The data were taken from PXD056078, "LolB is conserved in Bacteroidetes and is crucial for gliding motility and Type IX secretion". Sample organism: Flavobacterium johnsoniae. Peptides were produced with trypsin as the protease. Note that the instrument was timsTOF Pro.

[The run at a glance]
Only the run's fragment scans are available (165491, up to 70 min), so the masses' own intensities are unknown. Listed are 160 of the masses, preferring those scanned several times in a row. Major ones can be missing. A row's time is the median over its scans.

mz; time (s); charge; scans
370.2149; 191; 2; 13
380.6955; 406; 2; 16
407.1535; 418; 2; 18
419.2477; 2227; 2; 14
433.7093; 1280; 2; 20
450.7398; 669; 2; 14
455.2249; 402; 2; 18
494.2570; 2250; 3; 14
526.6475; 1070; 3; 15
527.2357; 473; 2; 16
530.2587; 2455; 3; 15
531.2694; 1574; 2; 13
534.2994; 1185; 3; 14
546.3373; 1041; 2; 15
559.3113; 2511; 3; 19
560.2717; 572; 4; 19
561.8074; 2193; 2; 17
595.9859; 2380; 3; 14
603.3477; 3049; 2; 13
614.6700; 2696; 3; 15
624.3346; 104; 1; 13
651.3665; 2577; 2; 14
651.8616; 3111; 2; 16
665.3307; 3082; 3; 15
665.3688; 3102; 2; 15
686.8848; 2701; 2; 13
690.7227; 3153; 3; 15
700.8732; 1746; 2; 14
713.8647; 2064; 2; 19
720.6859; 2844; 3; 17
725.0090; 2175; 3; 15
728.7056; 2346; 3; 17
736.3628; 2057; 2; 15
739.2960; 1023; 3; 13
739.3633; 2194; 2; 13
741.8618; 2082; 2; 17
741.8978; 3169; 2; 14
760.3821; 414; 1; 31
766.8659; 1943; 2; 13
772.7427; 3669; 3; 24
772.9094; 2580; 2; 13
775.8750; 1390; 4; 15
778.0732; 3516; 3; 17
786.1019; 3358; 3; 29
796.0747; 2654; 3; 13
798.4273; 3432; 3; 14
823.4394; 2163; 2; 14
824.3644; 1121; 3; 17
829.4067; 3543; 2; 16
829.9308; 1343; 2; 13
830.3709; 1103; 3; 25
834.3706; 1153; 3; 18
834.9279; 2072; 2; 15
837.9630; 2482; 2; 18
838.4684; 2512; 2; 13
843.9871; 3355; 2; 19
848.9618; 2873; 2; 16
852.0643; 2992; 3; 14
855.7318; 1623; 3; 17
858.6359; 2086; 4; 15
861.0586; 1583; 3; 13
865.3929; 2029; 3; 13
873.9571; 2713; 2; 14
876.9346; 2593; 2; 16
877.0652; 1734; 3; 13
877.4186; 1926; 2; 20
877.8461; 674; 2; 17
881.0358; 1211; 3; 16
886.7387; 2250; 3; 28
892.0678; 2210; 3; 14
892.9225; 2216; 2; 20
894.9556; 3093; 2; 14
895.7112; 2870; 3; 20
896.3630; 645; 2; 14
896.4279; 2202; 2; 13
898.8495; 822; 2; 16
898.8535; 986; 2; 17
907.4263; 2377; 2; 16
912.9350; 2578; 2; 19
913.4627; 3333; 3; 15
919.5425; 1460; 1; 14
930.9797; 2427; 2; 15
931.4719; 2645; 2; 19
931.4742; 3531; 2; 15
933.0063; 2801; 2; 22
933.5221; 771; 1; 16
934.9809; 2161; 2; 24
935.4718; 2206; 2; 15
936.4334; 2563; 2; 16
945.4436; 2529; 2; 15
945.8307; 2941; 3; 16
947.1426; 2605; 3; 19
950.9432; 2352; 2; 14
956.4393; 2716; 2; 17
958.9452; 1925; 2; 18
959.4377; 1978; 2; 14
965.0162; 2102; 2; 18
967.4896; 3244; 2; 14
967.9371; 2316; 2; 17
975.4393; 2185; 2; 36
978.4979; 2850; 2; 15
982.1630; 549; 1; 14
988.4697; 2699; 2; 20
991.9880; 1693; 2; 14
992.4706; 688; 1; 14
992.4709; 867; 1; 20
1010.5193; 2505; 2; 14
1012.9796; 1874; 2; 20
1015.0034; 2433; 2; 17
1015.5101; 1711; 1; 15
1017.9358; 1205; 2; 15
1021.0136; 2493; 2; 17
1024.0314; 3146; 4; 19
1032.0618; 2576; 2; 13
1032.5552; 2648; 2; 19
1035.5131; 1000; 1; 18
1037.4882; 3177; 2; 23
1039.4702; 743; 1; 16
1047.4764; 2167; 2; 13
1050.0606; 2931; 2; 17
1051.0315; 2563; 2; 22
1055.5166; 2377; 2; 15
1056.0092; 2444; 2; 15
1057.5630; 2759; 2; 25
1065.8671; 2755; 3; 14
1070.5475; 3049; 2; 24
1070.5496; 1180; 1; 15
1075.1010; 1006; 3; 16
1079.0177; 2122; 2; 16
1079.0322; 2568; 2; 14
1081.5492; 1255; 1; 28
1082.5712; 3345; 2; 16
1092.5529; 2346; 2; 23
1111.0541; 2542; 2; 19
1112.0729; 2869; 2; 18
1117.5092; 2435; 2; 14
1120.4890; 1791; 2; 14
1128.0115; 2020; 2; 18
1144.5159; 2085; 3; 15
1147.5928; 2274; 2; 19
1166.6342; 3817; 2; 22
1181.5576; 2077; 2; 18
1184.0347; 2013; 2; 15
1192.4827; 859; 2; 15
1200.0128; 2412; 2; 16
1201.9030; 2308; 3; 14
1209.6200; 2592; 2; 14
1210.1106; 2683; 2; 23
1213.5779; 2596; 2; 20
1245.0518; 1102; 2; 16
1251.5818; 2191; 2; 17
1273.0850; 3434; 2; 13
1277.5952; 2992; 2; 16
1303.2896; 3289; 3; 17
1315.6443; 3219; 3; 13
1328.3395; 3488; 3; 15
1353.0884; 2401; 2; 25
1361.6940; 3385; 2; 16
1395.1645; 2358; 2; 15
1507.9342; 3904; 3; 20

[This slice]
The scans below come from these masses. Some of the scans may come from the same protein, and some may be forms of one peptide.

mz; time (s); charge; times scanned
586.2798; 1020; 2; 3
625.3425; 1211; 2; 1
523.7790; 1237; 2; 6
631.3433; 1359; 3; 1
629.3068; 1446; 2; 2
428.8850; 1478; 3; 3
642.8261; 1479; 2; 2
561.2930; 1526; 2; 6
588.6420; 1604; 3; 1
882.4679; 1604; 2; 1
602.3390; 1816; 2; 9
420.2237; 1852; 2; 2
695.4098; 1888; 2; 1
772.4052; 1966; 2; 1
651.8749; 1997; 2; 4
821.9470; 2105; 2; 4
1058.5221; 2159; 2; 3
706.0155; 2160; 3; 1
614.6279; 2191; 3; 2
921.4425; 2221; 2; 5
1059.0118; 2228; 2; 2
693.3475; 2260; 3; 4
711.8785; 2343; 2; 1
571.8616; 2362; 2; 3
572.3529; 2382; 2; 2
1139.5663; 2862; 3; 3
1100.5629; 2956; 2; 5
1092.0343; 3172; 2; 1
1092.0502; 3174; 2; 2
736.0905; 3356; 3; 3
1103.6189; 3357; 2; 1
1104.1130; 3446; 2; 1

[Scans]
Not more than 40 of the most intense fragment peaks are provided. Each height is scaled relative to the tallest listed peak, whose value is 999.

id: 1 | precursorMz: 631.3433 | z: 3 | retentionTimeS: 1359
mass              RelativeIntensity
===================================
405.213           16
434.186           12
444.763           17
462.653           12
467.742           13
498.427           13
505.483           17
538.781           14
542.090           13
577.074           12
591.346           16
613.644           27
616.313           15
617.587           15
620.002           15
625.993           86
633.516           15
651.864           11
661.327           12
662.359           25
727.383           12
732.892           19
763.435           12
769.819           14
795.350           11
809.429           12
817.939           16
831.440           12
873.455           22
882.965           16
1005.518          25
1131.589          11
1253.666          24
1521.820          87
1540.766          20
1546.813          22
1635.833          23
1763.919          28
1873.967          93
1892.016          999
Likeliest peptide: KELGYAVQDVKGEQLSK
Assignment confidence: 0.90
From: TonB-linked outer membrane protein, SusC/RagA family (SAMN05444388_10231, A0A1M5IDF3)
Peaks accounted for:
444.76	y8^2
662.36	b6
732.89	y13^2
809.43	y15-NH3^2
817.94	y15^2
873.46	b16^2
1131.59	y10
1521.82	y14
1763.92	y16
1892.02	precursor

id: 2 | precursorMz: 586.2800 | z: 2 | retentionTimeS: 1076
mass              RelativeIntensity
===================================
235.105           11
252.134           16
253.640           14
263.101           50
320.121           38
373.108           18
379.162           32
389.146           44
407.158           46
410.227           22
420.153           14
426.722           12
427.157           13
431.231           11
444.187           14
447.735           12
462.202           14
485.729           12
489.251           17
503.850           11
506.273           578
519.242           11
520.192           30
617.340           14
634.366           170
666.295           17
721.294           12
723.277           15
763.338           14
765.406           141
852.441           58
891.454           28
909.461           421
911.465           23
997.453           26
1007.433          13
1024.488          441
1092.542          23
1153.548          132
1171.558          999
Likeliest peptide: FDGSMKPYAR
Assignment confidence: 0.99
From: TonB-linked outer membrane protein, SusC/RagA family (SAMN05444388_10231, A0A1M5IDF3)
Peaks accounted for:
235.11	a2
263.10	b2
320.12	b3
379.16	a4
389.15	b4-H2O
407.16	b4
426.72	y7^2
489.25	y4-NH3
506.27	y4
520.19	b5-H2O
617.34	y5-NH3
634.37	y5
666.30	b6
763.34	b7
765.41	y6
852.44	y7
891.45	y8-H2O
909.46	y8
997.45	b9
1024.49	y9
1171.56	precursor

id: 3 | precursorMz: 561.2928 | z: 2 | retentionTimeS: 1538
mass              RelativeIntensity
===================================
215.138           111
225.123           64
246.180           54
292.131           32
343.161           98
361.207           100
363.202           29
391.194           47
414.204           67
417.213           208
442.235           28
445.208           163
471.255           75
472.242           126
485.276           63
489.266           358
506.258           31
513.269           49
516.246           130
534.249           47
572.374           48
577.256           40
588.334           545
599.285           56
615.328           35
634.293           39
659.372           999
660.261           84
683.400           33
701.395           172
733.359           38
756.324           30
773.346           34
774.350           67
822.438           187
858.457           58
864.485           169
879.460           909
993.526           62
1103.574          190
Likeliest peptide: ELGYAVQDVK
Assignment confidence: 0.99
From: TonB-linked outer membrane protein, SusC/RagA family (SAMN05444388_10231, A0A1M5IDF3)
Peaks accounted for:
215.14	a2
225.12	b2-H2O
246.18	y2
292.13	int GYA
343.16	int VQD
361.21	y3
391.19	int GYAV
445.21	b4-H2O
471.26	y4-H2O
472.24	y4-NH3
489.27	y4
506.26	a5
516.25	b5-H2O
534.25	b5
588.33	y5
659.37	y6
822.44	y7
879.46	y8

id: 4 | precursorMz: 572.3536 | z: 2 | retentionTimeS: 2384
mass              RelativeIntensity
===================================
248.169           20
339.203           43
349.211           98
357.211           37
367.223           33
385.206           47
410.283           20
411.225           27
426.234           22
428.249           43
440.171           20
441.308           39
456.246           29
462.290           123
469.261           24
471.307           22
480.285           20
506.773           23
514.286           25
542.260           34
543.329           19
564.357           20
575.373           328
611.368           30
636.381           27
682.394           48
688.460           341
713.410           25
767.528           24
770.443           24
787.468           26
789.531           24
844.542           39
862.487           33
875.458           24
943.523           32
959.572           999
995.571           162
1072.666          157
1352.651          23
Likeliest peptide: ALN[+0.9840]GVILITTK
Assignment confidence: 0.99
From: TonB-linked outer membrane protein, SusC/RagA family (SAMN05444388_10231, A0A1M5IDF3)
Peaks accounted for:
349.21	y3
385.21	int LN[+0.9840]GV
428.25	a5
441.31	int ILIT
456.25	b5
462.29	y4
480.29	y9^2
575.37	y5
688.46	y6
844.54	y8
959.57	y9
1072.67	y10

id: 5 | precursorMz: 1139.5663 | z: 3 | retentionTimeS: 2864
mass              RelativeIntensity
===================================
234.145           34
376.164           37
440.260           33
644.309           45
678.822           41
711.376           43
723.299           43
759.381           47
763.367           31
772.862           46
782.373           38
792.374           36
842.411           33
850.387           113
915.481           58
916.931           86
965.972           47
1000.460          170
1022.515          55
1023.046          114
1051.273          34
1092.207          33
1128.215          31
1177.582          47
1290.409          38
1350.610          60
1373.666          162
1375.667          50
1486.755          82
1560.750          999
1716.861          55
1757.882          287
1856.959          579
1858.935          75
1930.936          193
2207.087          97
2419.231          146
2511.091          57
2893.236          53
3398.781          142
Likeliest peptide: GISSIGENNQPLYIVDGVPIDNTGLSNDSAAASK
Assignment confidence: 0.90
From: TonB-linked outer membrane protein, SusC/RagA family (SAMN05444388_10231, A0A1M5IDF3)
Peaks accounted for:
234.15	y2
763.37	y8
850.39	y9
965.97	y20^2
1000.46	b10
1022.52	y21^2
1350.61	y14
1373.67	b13
1486.76	b14
1560.75	y16
1716.86	y18
1757.88	b17
1856.96	b18
1930.94	y20
2207.09	y22

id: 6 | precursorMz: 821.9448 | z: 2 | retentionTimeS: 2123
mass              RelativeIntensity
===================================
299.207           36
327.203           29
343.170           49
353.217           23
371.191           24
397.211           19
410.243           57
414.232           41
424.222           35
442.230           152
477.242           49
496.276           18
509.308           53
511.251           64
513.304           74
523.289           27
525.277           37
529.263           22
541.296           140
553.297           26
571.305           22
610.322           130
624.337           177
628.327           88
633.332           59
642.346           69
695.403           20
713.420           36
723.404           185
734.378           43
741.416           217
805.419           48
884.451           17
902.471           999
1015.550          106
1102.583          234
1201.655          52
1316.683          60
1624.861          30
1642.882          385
Likeliest peptide: VAGVDVSIPATGVGGSTR
Assignment confidence: 0.99
From: TonB-linked outer membrane protein, SusC/RagA family (SAMN05444388_10231, A0A1M5IDF3)
Peaks accounted for:
299.21	a4
327.20	b4
371.19	int GVDV
414.23	a5
424.22	b5-H2O
442.23	b5
477.24	y5
513.30	a6
523.29	b6-H2O
541.30	b6
610.32	b7-H2O
628.33	b7
633.33	y7
713.42	a8
723.40	b8-H2O
734.38	y8
741.42	b8
805.42	y9
884.45	y10-H2O
902.47	y10
1015.55	y11
1102.58	y12
1201.66	y13
1316.68	y14
1642.88	precursor

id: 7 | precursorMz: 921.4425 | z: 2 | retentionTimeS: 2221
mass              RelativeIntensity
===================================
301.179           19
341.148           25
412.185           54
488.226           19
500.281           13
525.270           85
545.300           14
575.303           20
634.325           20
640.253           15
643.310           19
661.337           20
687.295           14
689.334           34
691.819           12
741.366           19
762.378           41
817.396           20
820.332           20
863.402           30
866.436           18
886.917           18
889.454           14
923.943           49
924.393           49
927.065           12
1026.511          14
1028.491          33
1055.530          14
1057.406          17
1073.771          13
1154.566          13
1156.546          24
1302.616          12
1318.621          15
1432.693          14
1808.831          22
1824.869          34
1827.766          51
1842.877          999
Likeliest peptide: APNEIYQYTTSSWGPK
Assignment confidence: 0.90
From: TonB-linked outer membrane protein, SusC/RagA family (SAMN05444388_10231, A0A1M5IDF3)
Peaks accounted for:
412.19	b4
525.27	b5
643.31	y6-H2O
661.34	y6
762.38	y7
1026.51	y9
1154.57	y10

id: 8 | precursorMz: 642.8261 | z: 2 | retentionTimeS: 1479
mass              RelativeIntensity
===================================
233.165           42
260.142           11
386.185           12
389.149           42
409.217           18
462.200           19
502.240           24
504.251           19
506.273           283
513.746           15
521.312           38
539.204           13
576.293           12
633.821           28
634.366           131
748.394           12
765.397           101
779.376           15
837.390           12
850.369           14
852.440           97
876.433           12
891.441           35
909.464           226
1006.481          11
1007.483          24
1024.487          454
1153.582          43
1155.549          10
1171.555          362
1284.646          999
Relative to scan 2, the neutral mass is about 113.09 Da heavier. Recurring here: scan 2's y4, y5, y7, y8 and y9. Shifted by that mass: scan 2's b6 to 779.38 (b7 here), b7 to 876.43 (b8 here).
Likeliest peptide: IFDGSMKPYAR
Assignment confidence: 0.99
From: TonB-linked outer membrane protein, SusC/RagA family (SAMN05444388_10231, A0A1M5IDF3)
Peaks accounted for:
233.17	a2
260.14	int MK
409.22	y3
506.27	y4
633.82	precursor-H2O^2
634.37	y5
779.38	b7
852.44	y7
876.43	b8
891.44	y8-H2O
909.46	y8
1006.48	y9-H2O
1024.49	y9
1171.56	y10
1284.65	precursor

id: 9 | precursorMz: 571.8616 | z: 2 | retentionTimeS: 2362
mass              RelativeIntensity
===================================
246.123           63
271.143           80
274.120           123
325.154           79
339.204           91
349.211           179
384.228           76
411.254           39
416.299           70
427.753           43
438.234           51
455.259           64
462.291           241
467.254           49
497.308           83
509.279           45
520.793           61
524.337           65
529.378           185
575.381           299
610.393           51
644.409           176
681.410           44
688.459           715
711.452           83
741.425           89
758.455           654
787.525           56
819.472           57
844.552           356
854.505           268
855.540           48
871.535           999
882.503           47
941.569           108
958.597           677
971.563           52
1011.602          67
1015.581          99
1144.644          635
Against scan 4, this peptide measures about 0.98 Da lighter. Shared peaks include scan 4's y3, y4, y5, y6 and y8. Moved by the same mass: that scan's b5 to 455.26, y9 to 958.60.
Likeliest peptide: ALNGVILITTK
Assignment confidence: 0.99
From: TonB-linked outer membrane protein, SusC/RagA family (SAMN05444388_10231, A0A1M5IDF3)
Peaks accounted for:
349.21	y3
438.23	b5-NH3
455.26	b5
462.29	y4
575.38	y5
688.46	y6
787.53	y7
844.55	y8
941.57	y9-NH3
958.60	y9
Looks chimeric with: SWLNDLKLR, 2+, precursor 572.83. Ions: b2 274.12, y3 416.30, y4 529.38, y5 644.41, y6 758.46, y7 871.54

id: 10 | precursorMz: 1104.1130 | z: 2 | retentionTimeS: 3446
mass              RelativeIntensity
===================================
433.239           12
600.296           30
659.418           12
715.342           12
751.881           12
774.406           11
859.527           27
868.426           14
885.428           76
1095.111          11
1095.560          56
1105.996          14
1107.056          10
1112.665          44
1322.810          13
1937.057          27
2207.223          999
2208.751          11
Likeliest peptide: GLVSDQN[+0.9840]GLPLPGVSIIIQGTK
Assignment confidence: 0.85
From: TonB-linked outer membrane protein, SusC/RagA family (SAMN05444388_10231, A0A1M5IDF3)
Peaks accounted for:
433.24	y4
600.30	b6
659.42	y6
859.53	y8
885.43	b9
1095.11	precursor-H2O^2
1095.56	b11
1112.67	y11
1322.81	y13
2207.22	precursor

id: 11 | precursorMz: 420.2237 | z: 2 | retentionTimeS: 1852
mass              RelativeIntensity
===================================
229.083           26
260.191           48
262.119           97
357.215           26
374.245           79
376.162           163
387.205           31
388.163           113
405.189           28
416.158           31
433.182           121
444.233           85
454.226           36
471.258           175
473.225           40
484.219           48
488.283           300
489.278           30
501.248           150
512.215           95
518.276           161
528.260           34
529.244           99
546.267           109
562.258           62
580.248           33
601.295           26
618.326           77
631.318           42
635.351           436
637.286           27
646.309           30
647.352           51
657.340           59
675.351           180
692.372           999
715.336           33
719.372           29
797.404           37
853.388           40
Likeliest peptide: FGFNNLK
Assignment confidence: 0.99
From: TonB-linked outer membrane protein, SusC/RagA family (SAMN05444388_10231, A0A1M5IDF3)
Peaks accounted for:
262.12	int FN
357.22	y3-NH3
376.16	int FNN
433.18	int GFNN
471.26	y4-NH3
488.28	y4
580.25	b5
618.33	y5-NH3
635.35	y5
675.35	y6-NH3
692.37	y6

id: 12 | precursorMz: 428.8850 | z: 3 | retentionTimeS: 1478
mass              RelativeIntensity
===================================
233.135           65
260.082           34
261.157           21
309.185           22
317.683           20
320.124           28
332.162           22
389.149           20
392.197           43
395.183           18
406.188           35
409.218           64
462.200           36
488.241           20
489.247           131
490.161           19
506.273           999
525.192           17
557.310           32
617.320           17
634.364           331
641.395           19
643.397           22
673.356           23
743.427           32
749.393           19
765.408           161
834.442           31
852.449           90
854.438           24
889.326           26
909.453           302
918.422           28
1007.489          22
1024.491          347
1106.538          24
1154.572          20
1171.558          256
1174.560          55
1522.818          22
Same neutral mass as scan 8, in a different charge state and at about the same time. Recurring here: scan 8's y3, y4, y5, y7, y8, y9 and y10.
Likeliest peptide: IFDGSMKPYAR
Assignment confidence: 0.99
From: TonB-linked outer membrane protein, SusC/RagA family (SAMN05444388_10231, A0A1M5IDF3)
Peaks accounted for:
261.16	b2
317.68	y5^2
320.12	int FDG
332.16	int PYA
392.20	y3-NH3
409.22	y3
489.25	y4-NH3
506.27	y4
634.36	y5
765.41	y6
834.44	y7-H2O
852.45	y7
909.45	y8
1024.49	y9
1171.56	y10

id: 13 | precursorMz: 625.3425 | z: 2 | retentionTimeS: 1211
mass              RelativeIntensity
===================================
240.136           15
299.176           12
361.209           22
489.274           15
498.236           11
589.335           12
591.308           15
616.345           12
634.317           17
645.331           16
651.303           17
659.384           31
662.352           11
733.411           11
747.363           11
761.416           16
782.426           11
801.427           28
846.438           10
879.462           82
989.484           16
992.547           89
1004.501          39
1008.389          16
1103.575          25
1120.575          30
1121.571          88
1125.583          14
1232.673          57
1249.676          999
Against scan 3, the neutral mass is about 128.10 Da heavier. Shared peaks include that scan's y3, y4, y6 and y8. Moved by the same mass: that scan's b5 to 662.35 (b6 here).
Likeliest peptide: KELGYAVQDVK
Assignment confidence: 0.99
From: TonB-linked outer membrane protein, SusC/RagA family (SAMN05444388_10231, A0A1M5IDF3)
Peaks accounted for:
240.14	b2-H2O
361.21	y3
489.27	y4
591.31	b5
616.35	precursor-H2O^2
645.33	b6-NH3
659.38	y6
662.35	b6
761.42	b7
879.46	y8
992.55	y9
1004.50	b9
1103.58	b10
1121.57	y10
1249.68	precursor

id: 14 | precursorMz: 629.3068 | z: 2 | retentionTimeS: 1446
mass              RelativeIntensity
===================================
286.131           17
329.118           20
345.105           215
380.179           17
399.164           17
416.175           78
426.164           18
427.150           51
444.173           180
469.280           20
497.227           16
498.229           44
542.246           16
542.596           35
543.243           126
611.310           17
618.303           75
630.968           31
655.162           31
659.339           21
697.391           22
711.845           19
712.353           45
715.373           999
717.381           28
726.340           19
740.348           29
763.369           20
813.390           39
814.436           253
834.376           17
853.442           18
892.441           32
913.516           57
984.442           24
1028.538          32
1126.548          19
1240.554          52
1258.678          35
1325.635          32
Likeliest peptide: NDDVVPGSGLER
Assignment confidence: 0.90
From: TonB-linked outer membrane protein, SusC/RagA family (SAMN05444388_10231, A0A1M5IDF3)
Peaks accounted for:
345.11	b3
416.18	a4
426.16	b4-H2O
427.15	b4-NH3
444.17	b4
543.24	b5
715.37	y7
814.44	y8
913.52	y9
1028.54	y10
1126.55	y11-NH3

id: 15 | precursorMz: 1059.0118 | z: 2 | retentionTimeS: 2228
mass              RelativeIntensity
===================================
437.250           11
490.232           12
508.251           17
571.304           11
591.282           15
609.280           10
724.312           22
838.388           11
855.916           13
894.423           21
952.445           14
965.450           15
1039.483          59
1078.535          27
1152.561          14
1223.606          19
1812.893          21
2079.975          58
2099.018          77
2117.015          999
Likeliest peptide: TGFTTTN[+0.9840]GIALSGGSENAYVR
Assignment confidence: 0.90
From: TonB-linked outer membrane protein, SusC/RagA family (SAMN05444388_10231, A0A1M5IDF3)
Peaks accounted for:
437.25	y3
490.23	b5-H2O
591.28	b6-H2O
609.28	b6
724.31	b7
855.92	y17^2
894.42	b9
952.45	y9
965.45	b10
1039.48	y10
1078.54	b11
1152.56	y11
1223.61	y12
2117.02	precursor

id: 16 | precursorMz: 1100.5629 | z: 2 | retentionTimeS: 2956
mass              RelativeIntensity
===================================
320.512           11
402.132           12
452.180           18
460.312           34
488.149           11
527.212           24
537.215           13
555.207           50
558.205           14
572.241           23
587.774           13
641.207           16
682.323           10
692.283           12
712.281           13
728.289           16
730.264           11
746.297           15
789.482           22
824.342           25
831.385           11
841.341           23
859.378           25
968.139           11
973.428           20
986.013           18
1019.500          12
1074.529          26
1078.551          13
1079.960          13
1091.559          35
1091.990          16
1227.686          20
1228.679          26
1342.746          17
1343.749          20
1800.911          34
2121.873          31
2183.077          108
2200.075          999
Likeliest peptide: DNGDGISSINPNNIESLTVLK
Assignment confidence: 0.90
From: TonB-linked outer membrane protein, SusC/RagA family (SAMN05444388_10231, A0A1M5IDF3)
Peaks accounted for:
402.13	b4
460.31	y4
555.21	b6-NH3
572.24	b6
728.29	b8-H2O
746.30	b8
789.48	y7
831.39	a9
859.38	b9
973.43	b10
986.01	y19^2
1091.56	precursor-H2O^2
1227.69	y11
1228.68	y11 isotope

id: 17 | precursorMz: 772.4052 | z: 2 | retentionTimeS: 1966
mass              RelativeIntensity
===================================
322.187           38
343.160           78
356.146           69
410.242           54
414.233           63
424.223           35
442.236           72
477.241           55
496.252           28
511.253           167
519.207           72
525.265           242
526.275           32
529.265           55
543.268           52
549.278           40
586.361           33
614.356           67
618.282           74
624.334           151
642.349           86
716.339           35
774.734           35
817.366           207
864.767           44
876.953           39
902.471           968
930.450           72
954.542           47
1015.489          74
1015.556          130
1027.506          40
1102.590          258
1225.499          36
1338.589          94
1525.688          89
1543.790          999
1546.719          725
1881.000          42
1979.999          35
Relative to scan 6, this peptide measures about 99.08 Da lighter. Shared peaks include that scan's y5, y10, y11 and y12. Moved by the same mass: scan 6's b5 to 343.16 (b4 here), b8 to 642.35 (b7 here).
Likeliest peptide: AGVDVSIPATGVGGSTR
Assignment confidence: 0.90
From: TonB-linked outer membrane protein, SusC/RagA family (SAMN05444388_10231, A0A1M5IDF3)
Peaks accounted for:
343.16	b4
414.23	a5
424.22	b5-H2O
442.24	b5
477.24	y5
511.25	b6-H2O
529.27	b6
614.36	a7
624.33	b7-H2O
642.35	b7
902.47	y10
1015.56	y11
1102.59	y12

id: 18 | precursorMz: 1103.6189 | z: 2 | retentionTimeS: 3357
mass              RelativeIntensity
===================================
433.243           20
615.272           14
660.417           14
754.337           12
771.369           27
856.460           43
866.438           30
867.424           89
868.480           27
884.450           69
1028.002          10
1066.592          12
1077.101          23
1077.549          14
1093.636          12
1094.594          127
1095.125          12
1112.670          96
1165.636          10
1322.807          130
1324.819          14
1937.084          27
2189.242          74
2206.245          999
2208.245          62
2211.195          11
Compared with scan 10, this peptide measures about 0.99 Da lighter. Recurring here: scan 10's y4, y11 and y13. Shifted by that mass: that scan's b9 to 884.45, b11 to 1094.59.
Likeliest peptide: GLVSDQNGLPLPGVSIIIQGTK
Assignment confidence: 0.60
From: TonB-linked outer membrane protein, SusC/RagA family (SAMN05444388_10231, A0A1M5IDF3), if the peptide is right
Peaks accounted for:
433.24	y4
754.34	b8-NH3
771.37	b8
856.46	a9
866.44	b9-H2O
867.42	b9-NH3
884.45	b9
1066.59	y21-NH3^2
1077.55	b11-NH3
1094.59	b11
1095.13	precursor-NH3^2
1112.67	y11
1322.81	y13
1937.08	y19
2206.25	precursor

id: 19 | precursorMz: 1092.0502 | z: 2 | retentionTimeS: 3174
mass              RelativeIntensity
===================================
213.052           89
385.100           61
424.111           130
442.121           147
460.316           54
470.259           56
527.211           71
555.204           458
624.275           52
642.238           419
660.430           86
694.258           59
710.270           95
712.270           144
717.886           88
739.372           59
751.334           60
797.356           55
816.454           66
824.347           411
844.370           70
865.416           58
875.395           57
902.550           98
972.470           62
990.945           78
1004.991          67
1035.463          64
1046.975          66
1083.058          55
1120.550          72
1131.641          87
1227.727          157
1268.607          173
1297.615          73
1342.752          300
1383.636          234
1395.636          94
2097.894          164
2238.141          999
Likeliest peptide: DN[-17.0265]GDGISSINPNNIESLTVLK
Assignment confidence: 0.40
From: TonB-linked outer membrane protein, SusC/RagA family (SAMN05444388_10231, A0A1M5IDF3), if the peptide is right
Peaks accounted for:
213.05	b2
385.10	b4
424.11	b5-H2O
442.12	b5
460.32	y4
527.21	a6
555.20	b6
642.24	b7
660.43	y6
824.35	b9-H2O
902.55	y8

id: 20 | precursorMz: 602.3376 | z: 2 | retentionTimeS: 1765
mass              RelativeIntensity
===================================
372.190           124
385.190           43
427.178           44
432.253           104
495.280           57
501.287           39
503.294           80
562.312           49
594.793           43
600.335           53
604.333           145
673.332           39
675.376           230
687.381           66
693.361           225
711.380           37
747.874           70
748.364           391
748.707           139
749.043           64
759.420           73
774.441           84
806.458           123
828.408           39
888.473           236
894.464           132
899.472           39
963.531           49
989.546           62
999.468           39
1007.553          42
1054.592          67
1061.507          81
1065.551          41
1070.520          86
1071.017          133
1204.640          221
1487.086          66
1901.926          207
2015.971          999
Likeliest peptide: ITTNVATALSGR
Assignment confidence: 0.99
From: TonB-linked outer membrane protein, SusC/RagA family (SAMN05444388_10231, A0A1M5IDF3)
Peaks accounted for:
432.25	y4
495.28	y10^2
503.29	y5
600.34	b6
604.33	y6
675.38	y7
774.44	y8
888.47	y9
989.55	y10

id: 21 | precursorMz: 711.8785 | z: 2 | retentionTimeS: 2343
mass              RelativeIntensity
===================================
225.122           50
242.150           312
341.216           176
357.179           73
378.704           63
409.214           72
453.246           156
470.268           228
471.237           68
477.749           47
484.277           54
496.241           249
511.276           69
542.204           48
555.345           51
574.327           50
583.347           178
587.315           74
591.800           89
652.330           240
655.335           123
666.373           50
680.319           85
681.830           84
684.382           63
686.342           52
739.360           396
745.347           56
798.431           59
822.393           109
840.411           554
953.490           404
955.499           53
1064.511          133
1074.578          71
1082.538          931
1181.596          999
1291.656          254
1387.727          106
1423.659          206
Likeliest peptide: LQVELTSGVSFDK
Assignment confidence: 0.99
From: TonB-linked outer membrane protein, SusC/RagA family (SAMN05444388_10231, A0A1M5IDF3)
Peaks accounted for:
225.12	b2-NH3
242.15	b2
341.22	b3
357.18	int QVE
409.21	y3
470.27	b4
496.24	y4
583.35	b5
652.33	y6
655.34	y12^2
666.37	b6-H2O
684.38	b6
739.36	y7
822.39	y8-H2O
840.41	y8
953.49	y9
1064.51	y10-H2O
1082.54	y10
1181.60	y11
1291.66	y12-H2O

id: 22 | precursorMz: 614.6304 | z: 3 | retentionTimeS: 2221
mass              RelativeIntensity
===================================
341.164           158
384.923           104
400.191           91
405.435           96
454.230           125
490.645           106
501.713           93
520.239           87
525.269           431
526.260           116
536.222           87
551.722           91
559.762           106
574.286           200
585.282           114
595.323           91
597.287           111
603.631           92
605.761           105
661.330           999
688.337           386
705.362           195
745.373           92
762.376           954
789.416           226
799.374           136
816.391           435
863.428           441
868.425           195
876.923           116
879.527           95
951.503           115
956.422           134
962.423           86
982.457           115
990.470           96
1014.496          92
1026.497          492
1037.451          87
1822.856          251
Same neutral mass as scan 7, at another charge and at about the same time. Shared peaks include that scan's b5, y6, y7 and y9.
Likeliest peptide: APNEIYQYTTSSWGPK
Assignment confidence: 0.90
From: TonB-linked outer membrane protein, SusC/RagA family (SAMN05444388_10231, A0A1M5IDF3)
Peaks accounted for:
341.16	int WGP
454.23	int PNEI
520.24	int NEIY
525.27	b5
661.33	y6
688.34	b6
762.38	y7
799.37	b7-NH3
816.39	b7
863.43	y8
876.92	y15-H2O^2
962.42	b8-NH3
1026.50	y9

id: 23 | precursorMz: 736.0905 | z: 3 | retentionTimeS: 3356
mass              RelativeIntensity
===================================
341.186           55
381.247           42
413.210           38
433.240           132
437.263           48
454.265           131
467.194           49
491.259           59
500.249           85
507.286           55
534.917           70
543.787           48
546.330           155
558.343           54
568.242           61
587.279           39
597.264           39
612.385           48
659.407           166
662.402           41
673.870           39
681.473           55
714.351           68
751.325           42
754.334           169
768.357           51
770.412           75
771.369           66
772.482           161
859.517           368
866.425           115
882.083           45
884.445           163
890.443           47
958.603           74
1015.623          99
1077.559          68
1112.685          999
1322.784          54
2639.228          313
Against scan 10, the neutral mass is about 0.96 Da lighter. Recurring here: that scan's y4, y6, y8, y11 and y13.
Likeliest peptide: GLVSDQNGLPLPGVSIIIQGTK
Assignment confidence: 0.99
From: TonB-linked outer membrane protein, SusC/RagA family (SAMN05444388_10231, A0A1M5IDF3)
Peaks accounted for:
341.19	int PGVS
433.24	y4
454.27	int PGVSI
546.33	y5
659.41	y6
714.35	b7
754.33	b8-NH3
771.37	b8
772.48	y7
859.52	y8
866.43	b9-H2O
884.45	b9
958.60	y9
1015.62	y10
1077.56	b11-NH3
1112.69	y11
1322.78	y13

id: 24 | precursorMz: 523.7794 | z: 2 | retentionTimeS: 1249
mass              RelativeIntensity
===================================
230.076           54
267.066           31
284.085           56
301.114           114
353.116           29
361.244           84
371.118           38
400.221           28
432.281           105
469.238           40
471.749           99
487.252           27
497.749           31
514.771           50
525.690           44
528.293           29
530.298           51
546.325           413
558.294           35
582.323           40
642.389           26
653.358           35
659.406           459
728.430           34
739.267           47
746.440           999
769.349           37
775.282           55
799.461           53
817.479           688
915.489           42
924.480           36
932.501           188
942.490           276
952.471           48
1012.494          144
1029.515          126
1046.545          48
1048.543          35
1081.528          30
Likeliest peptide: NDASLNATLK
Assignment confidence: 0.99
From: TonB-linked outer membrane protein, SusC/RagA family (SAMN05444388_10231, A0A1M5IDF3)
Peaks accounted for:
230.08	b2
284.09	b3-NH3
301.11	b3
361.24	y3
371.12	b4-NH3
400.22	int LNAT
432.28	y4
514.77	precursor-H2O^2
546.33	y5
642.39	y6-NH3
659.41	y6
728.43	y7-H2O
746.44	y7
769.35	b8-H2O
799.46	y8-H2O
817.48	y8
915.49	y9-NH3
932.50	y9
1046.55	precursor

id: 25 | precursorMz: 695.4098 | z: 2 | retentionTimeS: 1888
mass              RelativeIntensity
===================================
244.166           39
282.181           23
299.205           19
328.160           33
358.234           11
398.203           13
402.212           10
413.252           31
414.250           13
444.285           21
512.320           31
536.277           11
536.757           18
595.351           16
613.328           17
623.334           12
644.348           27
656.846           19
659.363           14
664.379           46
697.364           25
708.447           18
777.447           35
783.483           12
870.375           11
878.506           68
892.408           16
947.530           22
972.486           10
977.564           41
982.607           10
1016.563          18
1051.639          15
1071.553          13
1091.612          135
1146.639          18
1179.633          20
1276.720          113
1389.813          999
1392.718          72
Likeliest peptide: none found

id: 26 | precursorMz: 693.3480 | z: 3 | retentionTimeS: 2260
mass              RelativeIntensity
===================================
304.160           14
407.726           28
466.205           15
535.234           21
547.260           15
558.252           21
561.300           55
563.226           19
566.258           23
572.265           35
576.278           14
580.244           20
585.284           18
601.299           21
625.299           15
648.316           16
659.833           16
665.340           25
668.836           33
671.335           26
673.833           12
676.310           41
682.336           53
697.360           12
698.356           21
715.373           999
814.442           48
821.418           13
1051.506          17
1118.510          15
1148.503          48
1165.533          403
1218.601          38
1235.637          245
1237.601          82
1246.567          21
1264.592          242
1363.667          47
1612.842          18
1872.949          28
Relative to scan 14, this peptide measures about 820.42 Da heavier. The peaks in common include that scan's y7 and y8. Shifted by that mass: scan 14's b3 to 1165.53 (b10 here), b4 to 1264.59 (b11 here), b5 to 1363.67 (b12 here).
Likeliest peptide: FGFNNLKNDDVVPGSGLER
Assignment confidence: 0.90
From: TonB-linked outer membrane protein, SusC/RagA family (SAMN05444388_10231, A0A1M5IDF3)
Peaks accounted for:
304.16	y2
407.73	y8^2
466.21	b4
561.30	y5
563.23	b5-NH3
580.24	b5
601.30	y6-NH3
673.83	b12-NH3^2
676.31	b6-NH3
682.34	b12^2
697.36	y7-H2O
698.36	y7-NH3
715.37	y7
814.44	y8
821.42	b7
1148.50	b10-NH3
1165.53	b10
1246.57	b11-H2O
1264.59	b11
1363.67	b12
1612.84	y15

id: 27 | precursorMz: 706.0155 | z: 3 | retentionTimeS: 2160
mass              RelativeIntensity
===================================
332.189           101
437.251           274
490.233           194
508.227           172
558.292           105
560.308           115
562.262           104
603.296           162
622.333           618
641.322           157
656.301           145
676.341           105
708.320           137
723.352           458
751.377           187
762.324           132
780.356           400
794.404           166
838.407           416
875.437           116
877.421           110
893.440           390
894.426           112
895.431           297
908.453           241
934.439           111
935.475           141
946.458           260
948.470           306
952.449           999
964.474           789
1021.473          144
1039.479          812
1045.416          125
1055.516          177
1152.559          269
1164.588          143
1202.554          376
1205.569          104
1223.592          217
Compared with scan 15, this peptide measures about 0.98 Da lighter. Recurring here: that scan's y3, y9, y10, y11 and y12. Shifted by that mass: that scan's b9 to 893.44, b10 to 964.47.
Likeliest peptide: TGFTTTNGIALSGGSENAYVR
Assignment confidence: 0.99
From: TonB-linked outer membrane protein, SusC/RagA family (SAMN05444388_10231, A0A1M5IDF3)
Peaks accounted for:
437.25	y3
490.23	b5-H2O
603.30	y12-H2O^2
622.33	y5
751.38	y6
780.36	b8
838.41	y7
875.44	b9-H2O
877.42	y8-H2O
893.44	b9
895.43	y8
934.44	y9-H2O
946.46	b10-H2O
952.45	y9
964.47	b10
1021.47	y10-H2O
1039.48	y10
1152.56	y11
1164.59	b12
1223.59	y12

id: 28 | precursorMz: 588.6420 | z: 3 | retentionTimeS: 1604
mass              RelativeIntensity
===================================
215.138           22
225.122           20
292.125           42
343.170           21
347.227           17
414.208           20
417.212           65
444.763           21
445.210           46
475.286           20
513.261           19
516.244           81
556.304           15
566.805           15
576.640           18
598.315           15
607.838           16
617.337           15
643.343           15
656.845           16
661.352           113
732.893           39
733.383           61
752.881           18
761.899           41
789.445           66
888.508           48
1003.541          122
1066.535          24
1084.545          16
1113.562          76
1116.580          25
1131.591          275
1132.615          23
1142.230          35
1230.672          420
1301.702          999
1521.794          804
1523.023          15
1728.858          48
Against scan 1, this peptide measures about 128.10 Da lighter. The peaks in common include that scan's y8^2, y10, y13^2 and y14.
Likeliest peptide: ELGYAVQDVKGEQLSK
Assignment confidence: 0.99
From: TonB-linked outer membrane protein, SusC/RagA family (SAMN05444388_10231, A0A1M5IDF3)
Peaks accounted for:
215.14	a2
225.12	b2-H2O
347.23	y3
444.76	y8^2
445.21	b4-H2O
475.29	y4
516.24	b5-H2O
643.34	y6-H2O
661.35	y6
732.89	y13^2
752.88	y14-NH3^2
789.45	y7
888.51	y8
1003.54	y9
1131.59	y10
1230.67	y11
1301.70	y12
1521.79	y14

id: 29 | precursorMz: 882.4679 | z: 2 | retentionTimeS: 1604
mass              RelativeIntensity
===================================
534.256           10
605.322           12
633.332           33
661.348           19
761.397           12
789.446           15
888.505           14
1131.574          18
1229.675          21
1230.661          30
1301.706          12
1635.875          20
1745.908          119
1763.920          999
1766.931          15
Same neutral mass as scan 28, at another charge and at about the same time. The peaks in common include scan 28's y6, y7, y8, y11 and y12.
Likeliest peptide: ELGYAVQDVKGEQLSK
Assignment confidence: 0.90
From: TonB-linked outer membrane protein, SusC/RagA family (SAMN05444388_10231, A0A1M5IDF3)
Peaks accounted for:
534.26	b5
633.33	b6
661.35	y6
761.40	b7
789.45	y7
888.51	y8
1230.66	y11
1301.71	y12
1763.92	precursor

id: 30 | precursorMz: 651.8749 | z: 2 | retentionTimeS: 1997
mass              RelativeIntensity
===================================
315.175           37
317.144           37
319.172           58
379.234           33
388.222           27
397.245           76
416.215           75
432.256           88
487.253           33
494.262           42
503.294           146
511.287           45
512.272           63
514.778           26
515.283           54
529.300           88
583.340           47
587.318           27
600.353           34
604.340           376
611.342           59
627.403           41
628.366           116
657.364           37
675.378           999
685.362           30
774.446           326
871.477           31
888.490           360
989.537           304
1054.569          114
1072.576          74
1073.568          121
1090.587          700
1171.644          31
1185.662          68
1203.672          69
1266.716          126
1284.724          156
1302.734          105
Relative to scan 20, this peptide measures about 99.07 Da heavier. Recurring here: that scan's y4, y5, y6, y7, y8, y9 and y10.
Likeliest peptide: VITTNVATALSGR
Assignment confidence: 0.99
From: TonB-linked outer membrane protein, SusC/RagA family (SAMN05444388_10231, A0A1M5IDF3)
Peaks accounted for:
317.14	int TTN
319.17	y3
397.25	b4-H2O
416.22	int TTNV
432.26	y4
503.29	y5
511.29	b5-H2O
512.27	b5-NH3
529.30	b5
587.32	y6-NH3
604.34	y6
611.34	b6-NH3
628.37	b6
657.36	y7-H2O
675.38	y7
774.45	y8
888.49	y9
989.54	y10
1054.57	b11-NH3
1072.58	y11-H2O
1090.59	y11
1185.66	y12-H2O
1203.67	y12
1302.73	precursor

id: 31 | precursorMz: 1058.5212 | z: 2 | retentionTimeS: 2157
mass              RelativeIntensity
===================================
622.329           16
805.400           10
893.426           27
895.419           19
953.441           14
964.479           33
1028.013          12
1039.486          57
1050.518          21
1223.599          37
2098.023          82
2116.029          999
The same neutral mass as scan 27, at another charge and at about the same time. Shared peaks include that scan's b9, b10, y5, y8, y10 and y12.
Likeliest peptide: TGFTTTNGIALSGGSENAYVR
Assignment confidence: 0.90
From: TonB-linked outer membrane protein, SusC/RagA family (SAMN05444388_10231, A0A1M5IDF3)
Peaks accounted for:
622.33	y5
893.43	b9
895.42	y8
964.48	b10
1039.49	y10
1223.60	y12
2116.03	precursor

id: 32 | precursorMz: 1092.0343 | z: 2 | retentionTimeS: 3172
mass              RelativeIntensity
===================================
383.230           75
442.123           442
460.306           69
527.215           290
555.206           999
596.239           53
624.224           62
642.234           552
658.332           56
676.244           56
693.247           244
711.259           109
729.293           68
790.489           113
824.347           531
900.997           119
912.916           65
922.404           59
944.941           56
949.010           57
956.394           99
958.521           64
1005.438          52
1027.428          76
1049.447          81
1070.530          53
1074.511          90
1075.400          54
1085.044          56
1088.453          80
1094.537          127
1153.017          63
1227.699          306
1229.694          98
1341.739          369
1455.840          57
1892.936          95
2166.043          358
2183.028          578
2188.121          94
Likeliest peptide: DN[-17.0265]GDGISSINPNNIESLTVLK
Assignment confidence: 0.35
From: TonB-linked outer membrane protein, SusC/RagA family (SAMN05444388_10231, A0A1M5IDF3), if the peptide is right
Peaks accounted for:
442.12	b5
460.31	y4
555.21	b6
624.22	b7-H2O
642.23	b7
711.26	b8-H2O
824.35	b9-H2O
949.01	y18-NH3^2
956.39	b10
1227.70	y11
1341.74	y12

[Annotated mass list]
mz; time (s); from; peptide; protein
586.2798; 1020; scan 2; FDGSMKPYAR; TonB-linked outer membrane protein, SusC/RagA family (A0A1M5IDF3)
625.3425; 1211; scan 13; KELGYAVQDVK; TonB-linked outer membrane protein, SusC/RagA family (A0A1M5IDF3)
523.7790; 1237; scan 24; NDASLNATLK; TonB-linked outer membrane protein, SusC/RagA family (A0A1M5IDF3)
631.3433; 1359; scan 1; KELGYAVQDVKGEQLSK; TonB-linked outer membrane protein, SusC/RagA family (A0A1M5IDF3)
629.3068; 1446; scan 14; NDDVVPGSGLER; TonB-linked outer membrane protein, SusC/RagA family (A0A1M5IDF3)
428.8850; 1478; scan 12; IFDGSMKPYAR; TonB-linked outer membrane protein, SusC/RagA family (A0A1M5IDF3)
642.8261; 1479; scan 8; IFDGSMKPYAR; TonB-linked outer membrane protein, SusC/RagA family (A0A1M5IDF3)
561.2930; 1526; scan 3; ELGYAVQDVK; TonB-linked outer membrane protein, SusC/RagA family (A0A1M5IDF3)
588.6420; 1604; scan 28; ELGYAVQDVKGEQLSK; TonB-linked outer membrane protein, SusC/RagA family (A0A1M5IDF3)
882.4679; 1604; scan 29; ELGYAVQDVKGEQLSK; TonB-linked outer membrane protein, SusC/RagA family (A0A1M5IDF3)
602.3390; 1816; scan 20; ITTNVATALSGR; TonB-linked outer membrane protein, SusC/RagA family (A0A1M5IDF3)
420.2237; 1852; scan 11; FGFNNLK; TonB-linked outer membrane protein, SusC/RagA family (A0A1M5IDF3)
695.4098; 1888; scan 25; no label; -
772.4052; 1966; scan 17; AGVDVSIPATGVGGSTR; TonB-linked outer membrane protein, SusC/RagA family (A0A1M5IDF3)
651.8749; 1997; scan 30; VITTNVATALSGR; TonB-linked outer membrane protein, SusC/RagA family (A0A1M5IDF3)
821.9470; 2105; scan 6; VAGVDVSIPATGVGGSTR; TonB-linked outer membrane protein, SusC/RagA family (A0A1M5IDF3)
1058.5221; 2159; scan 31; TGFTTTNGIALSGGSENAYVR; TonB-linked outer membrane protein, SusC/RagA family (A0A1M5IDF3)
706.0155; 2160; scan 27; TGFTTTNGIALSGGSENAYVR; TonB-linked outer membrane protein, SusC/RagA family (A0A1M5IDF3)
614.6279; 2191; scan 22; APNEIYQYTTSSWGPK; TonB-linked outer membrane protein, SusC/RagA family (A0A1M5IDF3)
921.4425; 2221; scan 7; APNEIYQYTTSSWGPK; TonB-linked outer membrane protein, SusC/RagA family (A0A1M5IDF3)
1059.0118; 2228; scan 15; TGFTTTN[+0.9840]GIALSGGSENAYVR; TonB-linked outer membrane protein, SusC/RagA family (A0A1M5IDF3)
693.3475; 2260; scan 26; FGFNNLKNDDVVPGSGLER; TonB-linked outer membrane protein, SusC/RagA family (A0A1M5IDF3)
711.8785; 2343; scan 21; LQVELTSGVSFDK; TonB-linked outer membrane protein, SusC/RagA family (A0A1M5IDF3)
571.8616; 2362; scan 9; ALNGVILITTK; TonB-linked outer membrane protein, SusC/RagA family (A0A1M5IDF3)
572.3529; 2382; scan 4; ALN[+0.9840]GVILITTK; TonB-linked outer membrane protein, SusC/RagA family (A0A1M5IDF3)
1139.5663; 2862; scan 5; GISSIGENNQPLYIVDGVPIDNTGLSNDSAAASK; TonB-linked outer membrane protein, SusC/RagA family (A0A1M5IDF3)
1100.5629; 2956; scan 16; DNGDGISSINPNNIESLTVLK; TonB-linked outer membrane protein, SusC/RagA family (A0A1M5IDF3)
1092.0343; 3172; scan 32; DN[-17.0265]GDGISSINPNNIESLTVLK (only a guess); TonB-linked outer membrane protein, SusC/RagA family (A0A1M5IDF3), if the peptide is right
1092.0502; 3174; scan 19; DN[-17.0265]GDGISSINPNNIESLTVLK (only a guess); TonB-linked outer membrane protein, SusC/RagA family (A0A1M5IDF3), if the peptide is right
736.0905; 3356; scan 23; GLVSDQNGLPLPGVSIIIQGTK; TonB-linked outer membrane protein, SusC/RagA family (A0A1M5IDF3)
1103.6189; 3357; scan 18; GLVSDQNGLPLPGVSIIIQGTK (uncertain); TonB-linked outer membrane protein, SusC/RagA family (A0A1M5IDF3), if the peptide is right
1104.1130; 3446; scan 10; GLVSDQN[+0.9840]GLPLPGVSIIIQGTK; TonB-linked outer membrane protein, SusC/RagA family (A0A1M5IDF3)

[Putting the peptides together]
- Scans 1, 2, 3, 4, 5, 6, 7, 8, 9, 10, 11, 12, 13, 14, 15, 16, 17, 20, 21, 22, 23, 24, 26, 27, 28, 29, 30 and 31: 21 peptides of TonB-linked outer membrane protein, SusC/RagA family (SAMN05444388_10231, A0A1M5IDF3). These scans cover residues 22-43, 110-157, 162-195, 201-221, 233-243, 250-262, 288-303, 314-324 and 335-384 of its 1058 residues. Scans 18, 19 and 32 may belong here too.